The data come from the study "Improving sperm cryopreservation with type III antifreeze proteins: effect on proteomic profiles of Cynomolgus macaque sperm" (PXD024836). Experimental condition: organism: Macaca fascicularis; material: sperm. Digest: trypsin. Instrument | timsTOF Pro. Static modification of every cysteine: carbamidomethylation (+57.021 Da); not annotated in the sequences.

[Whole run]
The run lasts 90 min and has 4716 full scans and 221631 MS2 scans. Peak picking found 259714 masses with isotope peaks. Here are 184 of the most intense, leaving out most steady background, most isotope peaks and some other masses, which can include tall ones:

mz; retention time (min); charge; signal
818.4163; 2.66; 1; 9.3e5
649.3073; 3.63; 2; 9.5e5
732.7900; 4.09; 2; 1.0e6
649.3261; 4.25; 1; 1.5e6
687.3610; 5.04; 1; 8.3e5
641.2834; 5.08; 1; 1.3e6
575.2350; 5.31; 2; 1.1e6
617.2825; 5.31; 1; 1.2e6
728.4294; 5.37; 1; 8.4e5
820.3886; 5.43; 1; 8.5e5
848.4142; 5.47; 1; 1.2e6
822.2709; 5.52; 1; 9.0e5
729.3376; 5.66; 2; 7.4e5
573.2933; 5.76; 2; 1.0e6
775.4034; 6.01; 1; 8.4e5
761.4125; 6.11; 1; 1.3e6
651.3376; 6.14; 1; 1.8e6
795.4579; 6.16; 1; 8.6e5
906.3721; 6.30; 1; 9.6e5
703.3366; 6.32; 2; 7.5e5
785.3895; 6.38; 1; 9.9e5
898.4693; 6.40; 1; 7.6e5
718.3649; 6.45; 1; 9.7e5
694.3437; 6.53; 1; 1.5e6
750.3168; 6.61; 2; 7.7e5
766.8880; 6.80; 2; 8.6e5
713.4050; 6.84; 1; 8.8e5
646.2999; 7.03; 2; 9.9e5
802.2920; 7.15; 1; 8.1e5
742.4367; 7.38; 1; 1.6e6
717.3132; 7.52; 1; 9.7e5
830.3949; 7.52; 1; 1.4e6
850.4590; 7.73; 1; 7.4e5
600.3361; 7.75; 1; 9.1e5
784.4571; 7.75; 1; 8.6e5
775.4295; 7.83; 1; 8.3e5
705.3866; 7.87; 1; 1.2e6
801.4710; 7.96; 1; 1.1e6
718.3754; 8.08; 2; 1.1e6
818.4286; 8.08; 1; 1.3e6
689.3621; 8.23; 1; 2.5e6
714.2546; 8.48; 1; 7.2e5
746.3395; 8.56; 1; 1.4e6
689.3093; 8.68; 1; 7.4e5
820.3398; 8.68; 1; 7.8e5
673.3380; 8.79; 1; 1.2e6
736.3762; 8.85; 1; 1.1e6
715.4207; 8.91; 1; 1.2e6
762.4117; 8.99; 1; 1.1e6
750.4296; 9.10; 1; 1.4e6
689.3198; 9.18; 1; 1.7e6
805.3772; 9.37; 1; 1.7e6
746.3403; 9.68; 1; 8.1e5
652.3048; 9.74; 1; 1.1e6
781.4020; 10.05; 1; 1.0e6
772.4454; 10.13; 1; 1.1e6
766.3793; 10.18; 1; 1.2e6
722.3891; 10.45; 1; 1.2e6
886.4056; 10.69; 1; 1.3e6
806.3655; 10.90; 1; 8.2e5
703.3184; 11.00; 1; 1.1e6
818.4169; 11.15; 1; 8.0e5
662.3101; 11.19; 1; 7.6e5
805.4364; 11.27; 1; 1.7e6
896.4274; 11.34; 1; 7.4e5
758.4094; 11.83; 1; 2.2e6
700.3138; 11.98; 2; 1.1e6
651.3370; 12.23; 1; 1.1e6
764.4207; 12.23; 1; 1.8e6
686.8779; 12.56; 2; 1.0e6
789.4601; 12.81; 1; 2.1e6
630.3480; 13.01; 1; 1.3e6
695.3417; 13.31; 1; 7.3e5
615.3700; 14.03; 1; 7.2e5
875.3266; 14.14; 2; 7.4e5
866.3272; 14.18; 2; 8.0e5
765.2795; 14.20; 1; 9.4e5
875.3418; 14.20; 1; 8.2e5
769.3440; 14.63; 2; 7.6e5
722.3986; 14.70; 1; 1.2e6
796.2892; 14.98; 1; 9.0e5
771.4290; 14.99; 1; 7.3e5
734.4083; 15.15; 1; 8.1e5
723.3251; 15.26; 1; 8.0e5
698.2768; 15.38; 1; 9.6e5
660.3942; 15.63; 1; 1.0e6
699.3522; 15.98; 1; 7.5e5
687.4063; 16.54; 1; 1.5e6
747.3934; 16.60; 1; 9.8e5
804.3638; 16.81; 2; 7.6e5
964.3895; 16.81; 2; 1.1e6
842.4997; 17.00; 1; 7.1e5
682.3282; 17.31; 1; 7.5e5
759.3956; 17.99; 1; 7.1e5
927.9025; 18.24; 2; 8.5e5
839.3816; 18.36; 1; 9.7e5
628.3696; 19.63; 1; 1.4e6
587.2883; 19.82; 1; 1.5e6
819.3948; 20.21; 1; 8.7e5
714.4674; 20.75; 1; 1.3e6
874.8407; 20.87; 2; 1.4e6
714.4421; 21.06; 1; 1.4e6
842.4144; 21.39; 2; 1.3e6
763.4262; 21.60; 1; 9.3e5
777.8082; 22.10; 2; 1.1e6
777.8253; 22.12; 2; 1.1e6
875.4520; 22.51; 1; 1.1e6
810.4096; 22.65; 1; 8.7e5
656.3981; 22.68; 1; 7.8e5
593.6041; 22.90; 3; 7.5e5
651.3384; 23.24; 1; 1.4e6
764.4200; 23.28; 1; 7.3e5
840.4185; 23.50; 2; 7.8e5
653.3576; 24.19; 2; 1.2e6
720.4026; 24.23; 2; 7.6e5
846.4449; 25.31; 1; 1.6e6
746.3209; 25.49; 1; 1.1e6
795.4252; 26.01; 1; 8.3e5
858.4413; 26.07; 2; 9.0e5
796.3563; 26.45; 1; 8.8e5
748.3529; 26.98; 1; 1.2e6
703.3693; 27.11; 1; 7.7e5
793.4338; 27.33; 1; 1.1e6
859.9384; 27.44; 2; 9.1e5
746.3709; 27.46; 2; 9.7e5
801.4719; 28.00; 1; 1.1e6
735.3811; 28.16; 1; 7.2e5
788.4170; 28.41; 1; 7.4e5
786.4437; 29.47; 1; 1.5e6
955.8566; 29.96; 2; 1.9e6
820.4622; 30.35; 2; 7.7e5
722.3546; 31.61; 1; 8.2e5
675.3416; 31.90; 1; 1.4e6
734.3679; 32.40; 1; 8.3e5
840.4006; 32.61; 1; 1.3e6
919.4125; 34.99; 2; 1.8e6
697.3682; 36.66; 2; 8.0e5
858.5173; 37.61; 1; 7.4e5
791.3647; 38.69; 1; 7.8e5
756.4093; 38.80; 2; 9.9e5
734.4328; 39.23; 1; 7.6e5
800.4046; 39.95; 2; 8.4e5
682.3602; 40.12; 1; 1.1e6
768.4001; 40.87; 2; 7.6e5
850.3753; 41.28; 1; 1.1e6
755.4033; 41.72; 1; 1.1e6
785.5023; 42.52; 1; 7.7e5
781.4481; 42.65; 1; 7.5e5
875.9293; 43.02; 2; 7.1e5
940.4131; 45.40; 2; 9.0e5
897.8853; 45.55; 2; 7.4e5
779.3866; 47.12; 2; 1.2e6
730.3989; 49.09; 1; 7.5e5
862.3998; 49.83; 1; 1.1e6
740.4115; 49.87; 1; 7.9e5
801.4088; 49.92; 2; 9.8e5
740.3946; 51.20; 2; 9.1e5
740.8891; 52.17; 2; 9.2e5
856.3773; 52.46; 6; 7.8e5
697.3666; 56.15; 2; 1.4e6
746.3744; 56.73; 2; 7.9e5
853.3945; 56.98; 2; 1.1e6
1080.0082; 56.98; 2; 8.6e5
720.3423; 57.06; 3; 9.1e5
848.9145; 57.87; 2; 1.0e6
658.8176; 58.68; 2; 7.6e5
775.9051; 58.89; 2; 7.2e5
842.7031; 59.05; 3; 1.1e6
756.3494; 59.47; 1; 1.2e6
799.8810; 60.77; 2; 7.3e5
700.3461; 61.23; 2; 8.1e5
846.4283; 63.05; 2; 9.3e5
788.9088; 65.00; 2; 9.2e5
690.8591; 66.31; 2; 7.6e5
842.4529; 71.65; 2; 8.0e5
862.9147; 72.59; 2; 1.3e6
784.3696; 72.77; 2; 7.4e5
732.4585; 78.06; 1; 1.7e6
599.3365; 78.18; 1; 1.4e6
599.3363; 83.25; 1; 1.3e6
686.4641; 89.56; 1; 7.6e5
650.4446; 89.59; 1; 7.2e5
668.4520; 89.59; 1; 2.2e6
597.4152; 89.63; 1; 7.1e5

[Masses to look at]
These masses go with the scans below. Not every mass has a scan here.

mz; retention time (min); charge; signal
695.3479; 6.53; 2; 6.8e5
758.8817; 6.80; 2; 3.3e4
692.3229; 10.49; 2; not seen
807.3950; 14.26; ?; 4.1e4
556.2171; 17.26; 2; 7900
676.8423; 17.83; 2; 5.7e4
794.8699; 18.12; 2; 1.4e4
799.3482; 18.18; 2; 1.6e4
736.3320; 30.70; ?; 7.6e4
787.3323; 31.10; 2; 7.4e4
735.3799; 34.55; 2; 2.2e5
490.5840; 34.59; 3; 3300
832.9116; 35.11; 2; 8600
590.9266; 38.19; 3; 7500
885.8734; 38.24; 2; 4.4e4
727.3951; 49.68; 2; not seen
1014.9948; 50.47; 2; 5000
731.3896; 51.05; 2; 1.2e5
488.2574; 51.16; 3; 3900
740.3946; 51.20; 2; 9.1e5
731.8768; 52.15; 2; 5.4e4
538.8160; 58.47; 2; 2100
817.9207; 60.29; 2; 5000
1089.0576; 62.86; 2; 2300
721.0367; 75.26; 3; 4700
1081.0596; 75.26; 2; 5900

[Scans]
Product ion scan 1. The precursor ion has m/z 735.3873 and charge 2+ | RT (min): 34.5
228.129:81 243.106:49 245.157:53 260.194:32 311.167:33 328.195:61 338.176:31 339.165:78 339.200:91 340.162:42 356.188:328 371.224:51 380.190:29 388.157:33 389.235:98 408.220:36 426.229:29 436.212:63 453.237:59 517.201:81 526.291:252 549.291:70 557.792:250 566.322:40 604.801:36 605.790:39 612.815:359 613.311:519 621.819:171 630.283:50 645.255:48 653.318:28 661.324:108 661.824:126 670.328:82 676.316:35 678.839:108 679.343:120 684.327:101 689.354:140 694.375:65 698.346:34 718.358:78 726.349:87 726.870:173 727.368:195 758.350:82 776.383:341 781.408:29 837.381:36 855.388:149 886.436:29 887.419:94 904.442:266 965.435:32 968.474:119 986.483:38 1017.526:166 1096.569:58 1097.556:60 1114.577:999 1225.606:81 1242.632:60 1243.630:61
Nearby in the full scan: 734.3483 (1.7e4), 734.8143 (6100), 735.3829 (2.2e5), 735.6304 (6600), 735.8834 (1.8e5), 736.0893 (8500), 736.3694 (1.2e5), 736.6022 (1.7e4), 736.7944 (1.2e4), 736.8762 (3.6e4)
Putative IDs:
#1 LNQPLQSYHELK - secure
Ions assigned: 228.13 is b2, 243.11 is internal NQ, 260.19 is y2, 328.20 is a3, 338.18 is b3-18, 339.17 is b3-17, 339.20 is internal QPL, 356.19 is b3, 371.22 is y3-18, 380.19 is internal HEL, 388.16 is internal SYH, 389.24 is y3, 426.23 is internal PLQS, 436.21 is b4-17, 453.24 is b4, 517.20 is internal SYHE, 526.29 is y4, 549.29 is b5-17, 557.79 is y9^2, 566.32 is b5, 605.79 is b10^2, 612.82 is y10-18^2, 613.31 is y10-17^2, 621.82 is y10^2, 653.32 is b11-18^2, 670.33 is y11-17^2, 678.84 is y11^2, 679.34 is y11^2 M+1, 689.35 is y5, 694.38 is b6, 726.35 is internal PLQSYH, 726.87 is prec-17^2, 727.37 is prec-17^2 M+1, 776.38 is y6, 781.41 is b7, 886.44 is y7-18, 887.42 is y7-17, 904.44 is y7, 1017.53 is y8, 1096.57 is y9-18, 1097.56 is y9-17, 1114.58 is y9, 1225.61 is y10-17, 1242.63 is y10, 1243.63 is y10 M+1

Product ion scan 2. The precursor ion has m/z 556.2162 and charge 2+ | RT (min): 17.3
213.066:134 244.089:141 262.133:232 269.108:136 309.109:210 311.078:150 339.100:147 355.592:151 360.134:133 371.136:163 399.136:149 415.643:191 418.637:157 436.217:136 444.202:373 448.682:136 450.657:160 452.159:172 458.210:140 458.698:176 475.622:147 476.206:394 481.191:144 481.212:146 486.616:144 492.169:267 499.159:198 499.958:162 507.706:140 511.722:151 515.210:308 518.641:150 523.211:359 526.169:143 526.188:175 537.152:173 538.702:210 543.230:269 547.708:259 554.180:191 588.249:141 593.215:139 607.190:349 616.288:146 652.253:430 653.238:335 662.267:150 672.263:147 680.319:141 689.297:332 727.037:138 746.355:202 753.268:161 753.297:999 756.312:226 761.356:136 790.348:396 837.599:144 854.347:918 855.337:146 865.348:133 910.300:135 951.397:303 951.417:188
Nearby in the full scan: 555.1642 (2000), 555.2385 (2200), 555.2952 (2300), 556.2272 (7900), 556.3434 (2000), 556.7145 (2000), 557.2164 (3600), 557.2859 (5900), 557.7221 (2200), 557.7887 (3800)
Putative IDs:
#1 CPTTENM[+15.9949]DK - secure
Ions assigned: 262.13 is y2, 444.20 is y8-64^2, 476.21 is y8^2, 492.17 is internal TENM[+15.9949], 523.21 is y4, 547.71 is prec-17^2, 652.25 is y5, 753.30 is y6, 790.35 is y7-64, 854.35 is y7, 951.42 is y8

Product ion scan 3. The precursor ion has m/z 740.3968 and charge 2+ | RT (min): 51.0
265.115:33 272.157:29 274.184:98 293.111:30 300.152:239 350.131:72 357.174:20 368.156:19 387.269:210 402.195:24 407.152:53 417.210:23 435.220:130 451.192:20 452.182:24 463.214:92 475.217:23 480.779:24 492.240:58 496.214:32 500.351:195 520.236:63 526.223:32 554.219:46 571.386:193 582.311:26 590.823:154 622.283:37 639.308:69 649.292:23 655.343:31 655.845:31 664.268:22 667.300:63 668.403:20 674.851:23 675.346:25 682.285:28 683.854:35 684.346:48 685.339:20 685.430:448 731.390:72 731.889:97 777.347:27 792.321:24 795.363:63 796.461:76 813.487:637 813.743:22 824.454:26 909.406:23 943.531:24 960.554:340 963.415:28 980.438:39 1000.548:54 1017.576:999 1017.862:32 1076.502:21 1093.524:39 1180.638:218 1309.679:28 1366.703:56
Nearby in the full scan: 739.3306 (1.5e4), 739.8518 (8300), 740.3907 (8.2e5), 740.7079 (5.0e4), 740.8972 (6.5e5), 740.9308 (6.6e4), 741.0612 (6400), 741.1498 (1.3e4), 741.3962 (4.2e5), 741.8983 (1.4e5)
Putative IDs:
#1 LGEYGFQNALIVR - favoured
#2 LGEYGFQNAILVR - outside chance
These differ only by I and L, which have the same mass.
Ions assigned under the best match: 265.12 is internal EY-28, 272.16 is a3, 274.18 is y2, 293.11 is internal EY, 300.15 is b3, 350.13 is internal GEY, 368.16 is internal YGF, 387.27 is y3, 407.15 is internal GEYG, 435.22 is a4, 463.21 is b4, 480.78 is y8^2, 492.24 is a5, 496.21 is internal YGFQ, 500.35 is y4, 520.24 is b5, 571.39 is y5, 582.31 is y10-17^2, 590.82 is y10^2, 639.31 is a6, 649.29 is b6-18, 655.34 is y11^2, 655.85 is y11^2 M+1, 667.30 is b6, 668.40 is y6-17, 674.85 is y12-18^2, 675.35 is y12-17^2, 683.85 is y12^2, 685.43 is y6, 731.39 is prec-18^2, 731.89 is prec-18^2 M+1, 777.35 is b7-18, 795.36 is b7, 796.46 is y7-17, 813.49 is y7, 909.41 is b8, 943.53 is y8-17, 960.55 is y8, 963.42 is b9-17, 980.44 is b9, 1000.55 is y9-17, 1017.58 is y9, 1076.50 is b10-17, 1093.52 is b10, 1180.64 is y10, 1309.68 is y11, 1366.70 is y12

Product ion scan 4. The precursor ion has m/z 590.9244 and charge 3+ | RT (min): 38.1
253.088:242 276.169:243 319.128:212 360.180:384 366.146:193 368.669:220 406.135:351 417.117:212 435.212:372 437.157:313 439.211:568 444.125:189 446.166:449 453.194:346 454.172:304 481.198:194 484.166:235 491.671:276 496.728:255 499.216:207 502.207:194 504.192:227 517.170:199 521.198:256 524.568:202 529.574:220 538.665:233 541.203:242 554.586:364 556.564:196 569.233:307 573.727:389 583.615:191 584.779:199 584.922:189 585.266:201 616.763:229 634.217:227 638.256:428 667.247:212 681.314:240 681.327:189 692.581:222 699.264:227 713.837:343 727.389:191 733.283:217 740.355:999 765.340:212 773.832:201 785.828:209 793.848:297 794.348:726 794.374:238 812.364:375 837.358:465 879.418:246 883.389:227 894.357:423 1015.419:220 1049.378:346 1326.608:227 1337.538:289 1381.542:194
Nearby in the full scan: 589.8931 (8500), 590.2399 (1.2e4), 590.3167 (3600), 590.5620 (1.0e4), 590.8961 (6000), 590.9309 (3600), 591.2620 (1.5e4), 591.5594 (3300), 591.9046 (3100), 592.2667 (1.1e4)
Putative IDs:
#1 PSCTGYIDHDISMFK - secure
Ions assigned: 276.17 is y2-18, 366.15 is internal SMF, 406.14 is internal SCTG, 439.21 is y7^2, 446.17 is b4, 481.20 is internal IDHD, 496.73 is y8^2, 573.73 is b10^2, 584.92 is prec-18^3, 585.27 is prec-17^3, 713.84 is y12^2, 740.36 is y6, 793.85 is y13^2, 837.36 is y14^2, 894.36 is b8

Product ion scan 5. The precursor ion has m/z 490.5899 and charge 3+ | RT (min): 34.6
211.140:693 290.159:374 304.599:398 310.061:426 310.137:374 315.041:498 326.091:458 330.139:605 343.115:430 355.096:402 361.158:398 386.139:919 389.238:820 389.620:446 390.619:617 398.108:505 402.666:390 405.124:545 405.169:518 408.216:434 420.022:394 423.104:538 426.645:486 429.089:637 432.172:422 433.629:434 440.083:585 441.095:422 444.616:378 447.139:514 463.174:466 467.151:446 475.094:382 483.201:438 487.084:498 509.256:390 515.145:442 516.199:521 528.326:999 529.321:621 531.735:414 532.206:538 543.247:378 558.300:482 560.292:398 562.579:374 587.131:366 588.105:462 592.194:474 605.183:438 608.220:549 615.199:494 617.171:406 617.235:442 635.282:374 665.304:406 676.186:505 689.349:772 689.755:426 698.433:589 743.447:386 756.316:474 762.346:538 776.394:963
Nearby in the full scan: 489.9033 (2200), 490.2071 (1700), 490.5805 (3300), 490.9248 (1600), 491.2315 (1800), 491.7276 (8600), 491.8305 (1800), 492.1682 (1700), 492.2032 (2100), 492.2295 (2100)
Putative IDs:
#1 LNQPLQSYHELK - outside chance
Ions assigned: 389.24 is y3, 689.35 is y5, 776.39 is y6

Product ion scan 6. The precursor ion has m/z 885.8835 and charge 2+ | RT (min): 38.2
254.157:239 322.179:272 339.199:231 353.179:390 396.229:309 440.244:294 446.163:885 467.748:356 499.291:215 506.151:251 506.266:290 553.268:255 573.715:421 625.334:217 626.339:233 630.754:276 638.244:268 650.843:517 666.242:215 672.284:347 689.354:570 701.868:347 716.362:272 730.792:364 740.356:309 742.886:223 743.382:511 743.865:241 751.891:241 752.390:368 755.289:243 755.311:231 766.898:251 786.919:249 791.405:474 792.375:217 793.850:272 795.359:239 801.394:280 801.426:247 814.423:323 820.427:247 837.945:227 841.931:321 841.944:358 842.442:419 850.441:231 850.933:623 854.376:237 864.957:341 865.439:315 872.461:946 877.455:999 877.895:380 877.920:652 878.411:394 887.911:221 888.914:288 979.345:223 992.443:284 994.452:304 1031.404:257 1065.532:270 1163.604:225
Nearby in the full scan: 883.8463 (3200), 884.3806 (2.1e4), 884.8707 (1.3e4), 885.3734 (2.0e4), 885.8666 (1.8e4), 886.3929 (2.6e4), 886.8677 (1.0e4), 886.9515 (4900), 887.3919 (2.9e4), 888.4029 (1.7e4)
Same neutral mass as scan 4, in a different charge state and at about the same time. Recurring here: scan 4's b4, b10^2, y6 and y13^2.
Putative IDs:
#1 PSCTGYIDHDISMFK - uncertain
Ions assigned: 446.16 is b4, 553.27 is y9^2, 573.72 is b10^2, 625.33 is y5, 666.24 is b6, 740.36 is y6, 793.85 is y13^2, 992.44 is y8, 1031.40 is b9

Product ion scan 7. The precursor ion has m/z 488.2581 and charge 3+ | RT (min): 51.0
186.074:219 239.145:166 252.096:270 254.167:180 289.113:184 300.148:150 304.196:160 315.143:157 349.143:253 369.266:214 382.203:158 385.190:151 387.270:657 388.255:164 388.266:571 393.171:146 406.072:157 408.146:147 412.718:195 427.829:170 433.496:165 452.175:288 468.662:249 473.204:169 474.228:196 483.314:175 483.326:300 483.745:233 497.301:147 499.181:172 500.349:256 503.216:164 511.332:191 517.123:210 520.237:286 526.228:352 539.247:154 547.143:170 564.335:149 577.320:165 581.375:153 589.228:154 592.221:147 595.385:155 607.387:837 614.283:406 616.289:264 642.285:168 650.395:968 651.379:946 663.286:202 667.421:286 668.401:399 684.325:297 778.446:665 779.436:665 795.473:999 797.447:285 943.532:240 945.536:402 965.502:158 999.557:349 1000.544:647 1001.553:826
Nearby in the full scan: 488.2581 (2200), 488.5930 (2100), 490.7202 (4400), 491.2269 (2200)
Putative IDs:
#1 LGEYGFQN[-17.0265]AILVR - outside chance
#2 LGEYGFQN[-17.0265]ALIVR - outside chance
These differ only by I and L, which have the same mass.
Ions assigned under the best match: 300.15 is b3, 387.27 is y3, 483.33 is y4-17, 500.35 is y4, 520.24 is b5, 651.38 is y6-17, 668.40 is y6, 779.44 is y7-17, 943.53 is y8, 1000.54 is y9

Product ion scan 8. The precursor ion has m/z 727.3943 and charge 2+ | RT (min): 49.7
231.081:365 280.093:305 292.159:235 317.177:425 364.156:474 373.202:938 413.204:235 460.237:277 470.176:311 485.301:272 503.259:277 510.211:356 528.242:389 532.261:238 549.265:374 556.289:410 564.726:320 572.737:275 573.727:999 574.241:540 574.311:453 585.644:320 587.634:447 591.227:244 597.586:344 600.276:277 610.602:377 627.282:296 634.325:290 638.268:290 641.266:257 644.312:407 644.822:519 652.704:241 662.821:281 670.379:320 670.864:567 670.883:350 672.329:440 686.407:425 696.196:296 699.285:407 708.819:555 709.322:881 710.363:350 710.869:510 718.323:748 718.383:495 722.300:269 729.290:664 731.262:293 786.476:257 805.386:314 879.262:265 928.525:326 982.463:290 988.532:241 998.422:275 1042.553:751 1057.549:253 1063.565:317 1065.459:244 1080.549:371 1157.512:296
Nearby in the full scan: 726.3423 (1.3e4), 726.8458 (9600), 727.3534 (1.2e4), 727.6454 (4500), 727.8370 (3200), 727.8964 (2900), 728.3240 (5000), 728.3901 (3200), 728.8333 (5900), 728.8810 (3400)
Putative IDs:
#1 NPSINQ[+0.9840]ILLSPEK - outside chance
#2 NPSIN[+0.9840]QILLSPEK - outside chance
The site of the modification is ambiguous.
Ions assigned under the best match: 373.20 is y3, 460.24 is y4, 556.29 is y5-17, 638.27 is b6-17, 670.38 is y12^2, 670.88 is y12^2 M+1, 686.41 is y6, 718.38 is prec-18^2, 928.53 is y8, 1042.55 is y9, 1063.57 is b10-18

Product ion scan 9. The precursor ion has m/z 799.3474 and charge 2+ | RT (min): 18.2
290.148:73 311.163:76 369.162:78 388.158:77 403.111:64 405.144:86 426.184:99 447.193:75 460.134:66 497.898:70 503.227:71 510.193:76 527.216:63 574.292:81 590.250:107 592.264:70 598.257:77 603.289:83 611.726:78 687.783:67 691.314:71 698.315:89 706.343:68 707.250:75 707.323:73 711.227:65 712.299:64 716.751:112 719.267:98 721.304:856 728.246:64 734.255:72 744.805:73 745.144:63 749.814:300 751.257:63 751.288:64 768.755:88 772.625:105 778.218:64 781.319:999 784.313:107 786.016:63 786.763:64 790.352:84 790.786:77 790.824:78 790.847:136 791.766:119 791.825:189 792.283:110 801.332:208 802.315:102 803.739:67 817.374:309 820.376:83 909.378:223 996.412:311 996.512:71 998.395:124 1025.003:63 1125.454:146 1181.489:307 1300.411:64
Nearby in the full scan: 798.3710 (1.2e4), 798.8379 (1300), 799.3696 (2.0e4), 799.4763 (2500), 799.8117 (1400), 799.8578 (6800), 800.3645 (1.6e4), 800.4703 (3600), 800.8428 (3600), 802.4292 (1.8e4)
Putative IDs:
#1 VGPYGQSQPSCFDR - secure
Ions assigned: 712.30 is y12-18^2, 721.30 is y12^2, 749.81 is y13^2, 781.32 is y6, 817.37 is b8, 909.38 is y7, 996.41 is y8, 1181.49 is y10

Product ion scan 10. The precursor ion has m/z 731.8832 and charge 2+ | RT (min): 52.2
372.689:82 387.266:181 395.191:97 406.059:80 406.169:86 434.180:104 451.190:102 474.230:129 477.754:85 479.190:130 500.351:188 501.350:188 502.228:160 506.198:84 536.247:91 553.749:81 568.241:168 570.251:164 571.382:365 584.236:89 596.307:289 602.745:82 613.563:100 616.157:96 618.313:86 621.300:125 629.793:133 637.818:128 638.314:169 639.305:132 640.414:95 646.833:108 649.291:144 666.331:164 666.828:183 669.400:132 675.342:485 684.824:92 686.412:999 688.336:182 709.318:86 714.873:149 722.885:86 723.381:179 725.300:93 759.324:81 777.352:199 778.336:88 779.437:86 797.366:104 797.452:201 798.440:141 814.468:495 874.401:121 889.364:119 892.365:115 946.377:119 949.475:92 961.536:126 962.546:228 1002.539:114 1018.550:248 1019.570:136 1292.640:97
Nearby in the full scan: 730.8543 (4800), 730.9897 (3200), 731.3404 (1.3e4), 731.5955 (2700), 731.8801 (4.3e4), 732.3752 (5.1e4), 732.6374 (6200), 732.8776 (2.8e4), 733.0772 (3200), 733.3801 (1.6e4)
Putative IDs:
#1 LGEYGFQN[-17.0265]AILVR - outside chance
#2 LGEYGFQN[-17.0265]ALIVR - outside chance
#3 LGEYGFQ[-17.0265]NAILVR - outside chance
Ions assigned under the best match: 387.27 is y3, 500.35 is y4, 502.23 is b5-18, 571.38 is y5, 637.82 is y11-18^2, 638.31 is y11-17^2, 646.83 is y11^2, 649.29 is b6-18, 666.33 is y12-18^2, 666.83 is y12-17^2, 675.34 is y12^2, 722.89 is prec-18^2, 723.38 is prec-17^2, 777.35 is b7-18, 778.34 is b7-17, 779.44 is y7-17, 892.37 is b8, 946.38 is b9-17, 1292.64 is y11

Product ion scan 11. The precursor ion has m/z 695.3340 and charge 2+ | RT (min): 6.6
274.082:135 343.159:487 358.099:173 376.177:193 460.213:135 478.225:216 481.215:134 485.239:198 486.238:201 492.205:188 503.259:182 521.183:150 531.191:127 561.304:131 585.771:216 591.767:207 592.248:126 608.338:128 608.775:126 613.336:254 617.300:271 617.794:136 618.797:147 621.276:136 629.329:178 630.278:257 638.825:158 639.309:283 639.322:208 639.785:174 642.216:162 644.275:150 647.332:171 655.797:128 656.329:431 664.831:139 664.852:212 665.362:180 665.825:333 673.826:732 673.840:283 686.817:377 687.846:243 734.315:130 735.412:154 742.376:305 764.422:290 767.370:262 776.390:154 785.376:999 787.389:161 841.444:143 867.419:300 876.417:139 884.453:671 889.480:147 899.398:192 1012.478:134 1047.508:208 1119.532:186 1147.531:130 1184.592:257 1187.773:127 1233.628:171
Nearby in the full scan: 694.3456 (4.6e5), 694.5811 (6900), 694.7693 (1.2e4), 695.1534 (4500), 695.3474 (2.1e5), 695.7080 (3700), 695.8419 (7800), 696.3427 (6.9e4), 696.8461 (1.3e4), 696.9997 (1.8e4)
Putative IDs:
#1 INDYVEK[+43.0058]GSHGK - uncertain
Ions assigned: 343.16 is b3, 485.24 is y5, 492.21 is internal NDYV, 630.28 is y11-17^2, 639.32 is y6-17, 656.33 is y6, 686.82 is prec-17^2, 734.32 is b6, 767.37 is y7-18, 785.38 is y7, 867.42 is y8-17, 884.45 is y8, 1047.51 is y9

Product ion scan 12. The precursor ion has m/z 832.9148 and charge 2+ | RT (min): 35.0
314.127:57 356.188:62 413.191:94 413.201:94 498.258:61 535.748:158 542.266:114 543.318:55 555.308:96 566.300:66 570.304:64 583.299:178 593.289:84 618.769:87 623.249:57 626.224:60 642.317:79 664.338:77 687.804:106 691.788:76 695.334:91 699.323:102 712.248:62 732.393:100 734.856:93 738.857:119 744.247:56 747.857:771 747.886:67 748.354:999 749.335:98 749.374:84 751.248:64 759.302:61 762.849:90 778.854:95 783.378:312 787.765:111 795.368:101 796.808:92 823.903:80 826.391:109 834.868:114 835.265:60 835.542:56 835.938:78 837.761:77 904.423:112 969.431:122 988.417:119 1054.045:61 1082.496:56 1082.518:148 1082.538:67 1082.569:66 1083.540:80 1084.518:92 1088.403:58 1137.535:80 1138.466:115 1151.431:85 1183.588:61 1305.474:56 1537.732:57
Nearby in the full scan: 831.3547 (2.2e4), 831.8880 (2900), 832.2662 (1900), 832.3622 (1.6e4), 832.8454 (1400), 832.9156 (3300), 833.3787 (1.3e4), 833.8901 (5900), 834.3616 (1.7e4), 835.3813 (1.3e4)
Putative IDs:
#1 VAPDTVIHCEGEPIK - favoured
Ions assigned: 413.20 is internal PDTV, 543.32 is y5, 555.31 is a6, 583.30 is b6, 699.32 is y12^2, 738.86 is y13-18^2, 747.86 is y13^2, 748.35 is y13^2 M+1, 783.38 is y14^2, 823.90 is prec-18^2, 969.43 is y8, 1082.54 is y9, 1083.54 is y9 M+1

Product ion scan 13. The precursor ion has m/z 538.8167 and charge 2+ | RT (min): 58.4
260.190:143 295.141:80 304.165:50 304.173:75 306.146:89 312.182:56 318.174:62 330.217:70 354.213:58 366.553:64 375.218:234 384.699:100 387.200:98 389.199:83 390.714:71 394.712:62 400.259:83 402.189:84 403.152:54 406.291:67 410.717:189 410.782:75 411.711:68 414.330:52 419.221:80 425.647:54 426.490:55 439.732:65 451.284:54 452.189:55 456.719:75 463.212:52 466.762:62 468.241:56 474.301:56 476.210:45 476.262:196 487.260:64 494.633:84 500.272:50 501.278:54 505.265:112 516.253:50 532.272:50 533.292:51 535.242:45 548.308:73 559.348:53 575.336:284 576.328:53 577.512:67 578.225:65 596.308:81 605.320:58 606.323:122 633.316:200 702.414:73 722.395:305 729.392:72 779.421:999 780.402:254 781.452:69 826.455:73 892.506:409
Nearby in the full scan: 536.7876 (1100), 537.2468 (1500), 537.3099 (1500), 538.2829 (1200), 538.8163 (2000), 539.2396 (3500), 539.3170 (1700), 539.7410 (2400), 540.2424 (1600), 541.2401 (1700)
Putative IDs:
#1 ALLGFVTDLK - secure
Ions assigned: 260.19 is y2, 375.22 is y3, 463.21 is internal FVTD, 476.26 is y4, 575.34 is y5, 702.41 is b7, 722.40 is y6, 779.42 is y7, 892.51 is y8

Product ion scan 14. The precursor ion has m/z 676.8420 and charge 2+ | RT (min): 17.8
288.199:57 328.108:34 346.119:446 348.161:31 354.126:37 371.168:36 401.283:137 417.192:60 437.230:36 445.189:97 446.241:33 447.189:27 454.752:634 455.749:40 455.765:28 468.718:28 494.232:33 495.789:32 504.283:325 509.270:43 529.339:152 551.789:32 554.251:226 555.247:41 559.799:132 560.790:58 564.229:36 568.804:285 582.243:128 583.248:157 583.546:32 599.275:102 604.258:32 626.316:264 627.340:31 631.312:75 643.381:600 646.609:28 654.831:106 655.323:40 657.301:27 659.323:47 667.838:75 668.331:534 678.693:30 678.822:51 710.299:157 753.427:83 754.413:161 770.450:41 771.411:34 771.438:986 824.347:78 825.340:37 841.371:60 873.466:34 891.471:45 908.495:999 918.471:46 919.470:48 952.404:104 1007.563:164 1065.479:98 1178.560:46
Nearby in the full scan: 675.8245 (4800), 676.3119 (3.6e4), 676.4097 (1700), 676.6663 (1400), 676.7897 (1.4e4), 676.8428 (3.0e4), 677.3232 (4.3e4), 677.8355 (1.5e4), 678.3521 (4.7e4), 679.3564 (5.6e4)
Putative IDs:
#1 TDEVHQNQILR - secure
Ions assigned: 288.20 is y2, 328.11 is b3-18, 346.12 is b3, 401.28 is y3, 417.19 is a4, 445.19 is b4, 446.24 is y7-17^2, 454.75 is y7^2, 494.23 is internal EVHQ, 504.28 is y8^2, 529.34 is y4, 554.25 is a5, 559.80 is y9-18^2, 564.23 is b5-18, 568.80 is y9^2, 582.24 is b5, 626.32 is y10^2, 643.38 is y5, 667.84 is prec-18^2, 668.33 is prec-17^2, 710.30 is b6, 754.41 is y6-17, 771.44 is y6, 824.35 is b7, 891.47 is y7-17, 908.50 is y7, 952.40 is b8, 1007.56 is y8, 1065.48 is b9, 1178.56 is b10

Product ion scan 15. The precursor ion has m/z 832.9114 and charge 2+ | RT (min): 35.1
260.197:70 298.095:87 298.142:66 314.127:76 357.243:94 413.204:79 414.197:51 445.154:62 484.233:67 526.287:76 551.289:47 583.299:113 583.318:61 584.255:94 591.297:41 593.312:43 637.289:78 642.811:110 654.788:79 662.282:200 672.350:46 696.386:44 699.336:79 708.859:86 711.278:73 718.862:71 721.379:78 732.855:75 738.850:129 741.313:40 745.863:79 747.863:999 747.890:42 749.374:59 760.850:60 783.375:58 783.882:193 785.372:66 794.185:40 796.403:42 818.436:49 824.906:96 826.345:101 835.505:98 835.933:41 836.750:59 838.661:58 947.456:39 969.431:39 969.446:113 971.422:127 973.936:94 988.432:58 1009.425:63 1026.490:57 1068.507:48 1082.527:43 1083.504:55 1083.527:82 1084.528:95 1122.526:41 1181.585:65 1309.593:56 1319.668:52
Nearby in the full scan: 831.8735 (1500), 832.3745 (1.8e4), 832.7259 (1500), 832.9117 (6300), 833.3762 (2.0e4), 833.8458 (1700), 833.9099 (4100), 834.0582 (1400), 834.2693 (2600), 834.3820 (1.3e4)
Putative IDs:
#1 VAPDTVIHCEGEPIK - secure
Ions assigned: 260.20 is y2, 357.24 is y3, 484.23 is b5, 526.29 is y5-17, 583.32 is b6, 591.30 is y10^2, 654.79 is b12^2, 672.35 is y6, 696.39 is b7, 699.34 is y12^2, 738.85 is y13-18^2, 747.86 is y13^2, 783.38 is y14^2, 969.45 is y8, 1082.53 is y9, 1122.53 is b10, 1181.59 is y10

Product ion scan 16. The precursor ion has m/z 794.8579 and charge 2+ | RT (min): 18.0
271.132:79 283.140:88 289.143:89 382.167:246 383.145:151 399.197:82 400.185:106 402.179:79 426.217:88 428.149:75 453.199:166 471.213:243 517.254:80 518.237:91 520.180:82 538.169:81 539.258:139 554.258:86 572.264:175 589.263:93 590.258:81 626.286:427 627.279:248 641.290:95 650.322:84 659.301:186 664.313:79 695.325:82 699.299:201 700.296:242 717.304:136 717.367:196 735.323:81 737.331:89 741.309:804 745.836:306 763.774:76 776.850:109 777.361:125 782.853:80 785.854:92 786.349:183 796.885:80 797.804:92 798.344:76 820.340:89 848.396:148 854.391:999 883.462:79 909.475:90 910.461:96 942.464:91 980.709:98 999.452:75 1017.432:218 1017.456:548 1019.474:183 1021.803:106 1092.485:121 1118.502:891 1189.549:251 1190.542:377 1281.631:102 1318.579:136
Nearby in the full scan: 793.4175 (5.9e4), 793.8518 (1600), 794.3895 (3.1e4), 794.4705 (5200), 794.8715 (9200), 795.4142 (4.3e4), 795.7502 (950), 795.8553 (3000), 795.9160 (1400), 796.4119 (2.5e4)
Putative IDs:
#1 EAAQATYIDSYNSR - secure
Ions assigned: 382.17 is b4-18, 400.19 is b4, 453.20 is b5-18, 471.21 is b5, 539.26 is y4, 554.26 is b6-18, 572.26 is b6, 626.29 is y5, 659.30 is y11^2, 717.30 is b7-18, 735.32 is b7, 741.31 is y6, 785.85 is prec-18^2, 786.35 is prec-17^2, 848.40 is b8, 854.39 is y7, 999.45 is y8-18, 1017.46 is y8, 1118.50 is y9, 1189.55 is y10

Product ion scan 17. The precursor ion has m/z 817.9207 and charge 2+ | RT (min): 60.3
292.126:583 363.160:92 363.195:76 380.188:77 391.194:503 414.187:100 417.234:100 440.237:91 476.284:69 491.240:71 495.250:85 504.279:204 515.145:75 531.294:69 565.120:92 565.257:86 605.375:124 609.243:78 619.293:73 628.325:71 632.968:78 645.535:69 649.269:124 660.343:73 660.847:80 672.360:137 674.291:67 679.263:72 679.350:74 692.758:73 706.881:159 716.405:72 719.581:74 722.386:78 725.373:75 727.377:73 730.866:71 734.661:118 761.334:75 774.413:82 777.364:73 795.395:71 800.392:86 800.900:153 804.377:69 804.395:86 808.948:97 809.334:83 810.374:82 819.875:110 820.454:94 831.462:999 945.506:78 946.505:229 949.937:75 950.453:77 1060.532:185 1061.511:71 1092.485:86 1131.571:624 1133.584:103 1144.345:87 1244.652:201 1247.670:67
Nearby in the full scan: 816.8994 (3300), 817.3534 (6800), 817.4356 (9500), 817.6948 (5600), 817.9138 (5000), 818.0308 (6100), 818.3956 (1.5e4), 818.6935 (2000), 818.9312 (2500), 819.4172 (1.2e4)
Putative IDs:
#1 YQVIADNPEGLLFR - secure
Ions assigned: 292.13 is b2, 363.20 is a3, 391.19 is b3, 476.28 is a4, 504.28 is b4, 605.38 is y5, 672.36 is y12^2, 716.41 is y6-18, 727.38 is y13-18^2, 804.38 is b7, 831.46 is y7, 945.51 is y8, 1060.53 is y9, 1131.57 is y10, 1244.65 is y11

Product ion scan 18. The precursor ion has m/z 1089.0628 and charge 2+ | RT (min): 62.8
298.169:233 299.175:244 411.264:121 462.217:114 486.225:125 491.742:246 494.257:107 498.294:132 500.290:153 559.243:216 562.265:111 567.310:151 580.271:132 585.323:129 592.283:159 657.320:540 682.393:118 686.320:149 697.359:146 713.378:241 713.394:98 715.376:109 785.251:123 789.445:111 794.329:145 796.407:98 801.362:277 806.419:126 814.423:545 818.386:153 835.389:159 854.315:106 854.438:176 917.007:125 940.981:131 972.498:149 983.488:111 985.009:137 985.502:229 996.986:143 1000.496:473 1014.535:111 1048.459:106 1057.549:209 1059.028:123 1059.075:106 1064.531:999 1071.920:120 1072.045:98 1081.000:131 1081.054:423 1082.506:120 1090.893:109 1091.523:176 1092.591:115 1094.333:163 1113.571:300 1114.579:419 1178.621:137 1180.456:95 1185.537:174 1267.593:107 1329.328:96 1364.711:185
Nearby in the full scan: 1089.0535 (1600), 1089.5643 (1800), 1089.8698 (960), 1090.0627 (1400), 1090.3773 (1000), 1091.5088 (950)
Putative IDs:
#1 TPVLSSQTWLPNPVVYM[+15.9949]TK - probable
Ions assigned: 298.17 is b3, 411.26 is b4, 494.26 is y4-64, 498.29 is b5, 567.31 is b6-18, 585.32 is b6, 657.32 is y5, 713.38 is b7, 789.45 is y7-64, 796.41 is b8-18, 814.42 is b8, 983.49 is b9-17, 1000.50 is b9, 1064.53 is y9, 1113.57 is b10

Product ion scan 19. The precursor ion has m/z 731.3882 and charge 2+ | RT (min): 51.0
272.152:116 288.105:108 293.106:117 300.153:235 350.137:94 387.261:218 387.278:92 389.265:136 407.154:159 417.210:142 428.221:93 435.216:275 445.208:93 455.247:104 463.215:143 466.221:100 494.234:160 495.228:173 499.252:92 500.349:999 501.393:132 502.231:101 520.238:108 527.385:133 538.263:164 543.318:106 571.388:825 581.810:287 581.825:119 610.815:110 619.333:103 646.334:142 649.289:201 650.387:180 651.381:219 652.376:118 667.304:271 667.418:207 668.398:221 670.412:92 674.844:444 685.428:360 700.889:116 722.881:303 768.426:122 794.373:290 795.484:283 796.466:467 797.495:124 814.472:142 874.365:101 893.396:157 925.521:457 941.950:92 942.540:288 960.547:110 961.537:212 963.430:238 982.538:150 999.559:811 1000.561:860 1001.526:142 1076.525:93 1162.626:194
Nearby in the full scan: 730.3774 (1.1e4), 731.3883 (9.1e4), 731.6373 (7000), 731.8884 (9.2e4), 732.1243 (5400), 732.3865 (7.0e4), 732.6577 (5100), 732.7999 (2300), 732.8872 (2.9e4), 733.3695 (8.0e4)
Putative IDs: not identified

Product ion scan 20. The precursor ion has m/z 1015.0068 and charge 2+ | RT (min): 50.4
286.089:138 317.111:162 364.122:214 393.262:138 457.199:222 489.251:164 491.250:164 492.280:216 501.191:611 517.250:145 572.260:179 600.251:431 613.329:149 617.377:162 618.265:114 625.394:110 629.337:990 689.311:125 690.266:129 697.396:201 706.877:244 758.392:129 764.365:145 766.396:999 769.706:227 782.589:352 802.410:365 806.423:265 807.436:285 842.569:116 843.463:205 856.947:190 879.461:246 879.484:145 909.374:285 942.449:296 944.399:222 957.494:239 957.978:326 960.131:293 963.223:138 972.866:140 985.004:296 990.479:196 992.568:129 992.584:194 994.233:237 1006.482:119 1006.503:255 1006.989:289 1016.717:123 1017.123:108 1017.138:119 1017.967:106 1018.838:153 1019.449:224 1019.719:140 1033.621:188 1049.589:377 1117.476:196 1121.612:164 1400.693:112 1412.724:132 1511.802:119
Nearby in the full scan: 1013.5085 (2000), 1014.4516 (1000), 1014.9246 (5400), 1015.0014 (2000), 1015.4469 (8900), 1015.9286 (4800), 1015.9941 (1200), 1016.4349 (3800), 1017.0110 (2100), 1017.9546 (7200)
Putative IDs:
#1 DNSTTVQYAGLLHHLTMK - secure
Ions assigned: 317.11 is b3, 489.25 is internal HHLT, 492.28 is y4, 501.19 is b5-18, 600.25 is b6-18, 618.27 is b6, 629.34 is y5, 766.40 is y6, 806.42 is y14^2, 856.95 is y15^2, 879.48 is y7, 909.37 is b8, 957.49 is y17^2, 992.57 is y8, 1006.50 is prec-17^2, 1019.45 is b10-18, 1049.59 is y9, 1400.69 is b13

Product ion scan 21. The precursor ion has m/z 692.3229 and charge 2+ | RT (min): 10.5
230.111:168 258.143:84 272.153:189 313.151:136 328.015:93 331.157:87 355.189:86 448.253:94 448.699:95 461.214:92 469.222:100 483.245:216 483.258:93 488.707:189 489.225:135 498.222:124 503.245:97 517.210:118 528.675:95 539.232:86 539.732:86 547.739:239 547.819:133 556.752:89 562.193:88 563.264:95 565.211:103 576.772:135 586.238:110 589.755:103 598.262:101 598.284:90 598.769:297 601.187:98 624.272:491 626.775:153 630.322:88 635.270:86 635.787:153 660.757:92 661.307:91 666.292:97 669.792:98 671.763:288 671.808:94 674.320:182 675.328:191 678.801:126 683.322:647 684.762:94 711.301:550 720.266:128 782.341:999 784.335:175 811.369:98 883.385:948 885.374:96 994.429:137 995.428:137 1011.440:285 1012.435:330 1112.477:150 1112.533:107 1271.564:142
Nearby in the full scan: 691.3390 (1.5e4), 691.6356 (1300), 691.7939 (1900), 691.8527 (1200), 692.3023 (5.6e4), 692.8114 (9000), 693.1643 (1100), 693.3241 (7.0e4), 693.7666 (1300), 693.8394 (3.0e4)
Putative IDs:
#1 LGTTQTASYCGPK - secure
Ions assigned: 230.11 is internal TQ, 272.15 is b3, 331.16 is internal TTQ, 355.19 is b4-18, 461.21 is y4, 483.26 is b5-18, 547.74 is y10-18^2, 556.75 is y10^2, 598.26 is y11-18^2, 598.77 is y11-17^2, 624.27 is y5, 626.78 is y12-18^2, 635.79 is y12^2, 683.32 is prec-18^2, 711.30 is y6, 782.34 is y7, 883.39 is y8, 994.43 is y9-17, 995.43 is y9-17 M+1, 1011.44 is y9, 1012.44 is y9 M+1, 1112.48 is y10

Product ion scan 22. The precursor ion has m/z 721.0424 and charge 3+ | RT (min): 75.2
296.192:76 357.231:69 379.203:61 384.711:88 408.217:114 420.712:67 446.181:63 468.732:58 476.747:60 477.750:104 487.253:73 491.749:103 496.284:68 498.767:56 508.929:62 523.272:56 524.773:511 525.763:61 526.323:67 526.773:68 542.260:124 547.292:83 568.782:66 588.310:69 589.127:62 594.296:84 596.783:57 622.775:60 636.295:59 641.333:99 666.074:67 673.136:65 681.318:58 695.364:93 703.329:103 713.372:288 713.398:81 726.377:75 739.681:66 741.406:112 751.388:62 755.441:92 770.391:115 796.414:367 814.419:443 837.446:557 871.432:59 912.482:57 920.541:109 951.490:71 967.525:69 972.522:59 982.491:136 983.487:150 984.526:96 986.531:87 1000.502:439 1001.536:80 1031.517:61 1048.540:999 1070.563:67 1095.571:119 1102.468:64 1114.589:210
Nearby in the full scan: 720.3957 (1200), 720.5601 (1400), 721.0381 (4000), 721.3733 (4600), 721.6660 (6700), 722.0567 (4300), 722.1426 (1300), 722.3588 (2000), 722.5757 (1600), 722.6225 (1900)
Relative to scan 18, this peptide measures about 16.01 Da lighter. Recurring here: scan 18's b7, b8 and b9. Moved by the same mass: scan 18's y9 to 1048.54.
Putative IDs:
#1 TPVLSSQTWLPNPVVYMTK - secure
Ions assigned: 296.19 is internal PVV, 379.20 is y3, 524.77 is y9^2, 542.26 is y4, 641.33 is y5, 695.36 is b7-18, 713.37 is b7, 796.41 is b8-18, 814.42 is b8, 837.45 is y7, 951.49 is y8, 982.49 is b9-18, 983.49 is b9-18 M+1, 1000.50 is b9, 1031.52 is y9-17, 1048.54 is y9, 1095.57 is b10-18

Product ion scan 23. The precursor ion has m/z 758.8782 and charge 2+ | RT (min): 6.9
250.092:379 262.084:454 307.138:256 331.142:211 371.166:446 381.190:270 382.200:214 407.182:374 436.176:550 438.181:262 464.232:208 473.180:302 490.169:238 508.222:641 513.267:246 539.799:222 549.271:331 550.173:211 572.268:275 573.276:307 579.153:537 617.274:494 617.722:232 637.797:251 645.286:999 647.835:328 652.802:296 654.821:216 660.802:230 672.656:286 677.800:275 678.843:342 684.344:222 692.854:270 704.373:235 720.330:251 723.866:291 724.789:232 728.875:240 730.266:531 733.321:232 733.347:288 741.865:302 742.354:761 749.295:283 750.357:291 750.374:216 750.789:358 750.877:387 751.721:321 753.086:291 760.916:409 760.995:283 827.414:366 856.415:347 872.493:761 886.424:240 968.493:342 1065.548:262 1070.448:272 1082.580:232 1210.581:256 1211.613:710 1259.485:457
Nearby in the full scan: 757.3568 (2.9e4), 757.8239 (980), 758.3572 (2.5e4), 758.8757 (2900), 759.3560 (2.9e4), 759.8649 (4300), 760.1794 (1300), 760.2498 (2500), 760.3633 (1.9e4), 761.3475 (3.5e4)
Putative IDs:
#1 NQQHHPLLLECK - uncertain
Ions assigned: 307.14 is y2, 371.17 is b3, 508.22 is b4, 549.27 is y4, 645.29 is b5, 692.85 is y11-18^2, 750.37 is prec-17^2, 750.88 is prec-17^2 M+1, 872.49 is y7, 968.49 is b8

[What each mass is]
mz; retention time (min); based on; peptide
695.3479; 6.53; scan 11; INDYVEK[+43.0058]GSHGK (only a guess)
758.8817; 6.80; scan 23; NQQHHPLLLECK (only a guess)
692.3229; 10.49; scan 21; LGTTQTASYCGPK
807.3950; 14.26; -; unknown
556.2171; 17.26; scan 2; CPTTENM[+15.9949]DK
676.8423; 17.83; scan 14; TDEVHQNQILR
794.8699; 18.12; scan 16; EAAQATYIDSYNSR
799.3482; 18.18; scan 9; VGPYGQSQPSCFDR
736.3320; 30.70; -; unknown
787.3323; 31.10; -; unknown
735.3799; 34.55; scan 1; LNQPLQSYHELK
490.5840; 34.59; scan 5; LNQPLQSYHELK (only a guess)
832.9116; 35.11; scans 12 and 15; VAPDTVIHCEGEPIK
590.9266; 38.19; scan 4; PSCTGYIDHDISMFK
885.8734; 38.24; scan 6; PSCTGYIDHDISMFK (uncertain)
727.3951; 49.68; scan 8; NPSINQ[+0.9840]ILLSPEK (only a guess)
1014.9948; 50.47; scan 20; DNSTTVQYAGLLHHLTMK
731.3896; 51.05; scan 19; unknown
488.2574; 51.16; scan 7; LGEYGFQN[-17.0265]AILVR (only a guess)
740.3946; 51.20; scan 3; LGEYGFQNALIVR (I or L uncertain)
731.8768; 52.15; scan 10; LGEYGFQN[-17.0265]AILVR (only a guess)
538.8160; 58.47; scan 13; ALLGFVTDLK
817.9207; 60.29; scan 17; YQVIADNPEGLLFR
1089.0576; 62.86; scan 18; TPVLSSQTWLPNPVVYM[+15.9949]TK
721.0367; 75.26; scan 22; TPVLSSQTWLPNPVVYMTK
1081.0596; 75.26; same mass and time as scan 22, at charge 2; TPVLSSQTWLPNPVVYMTK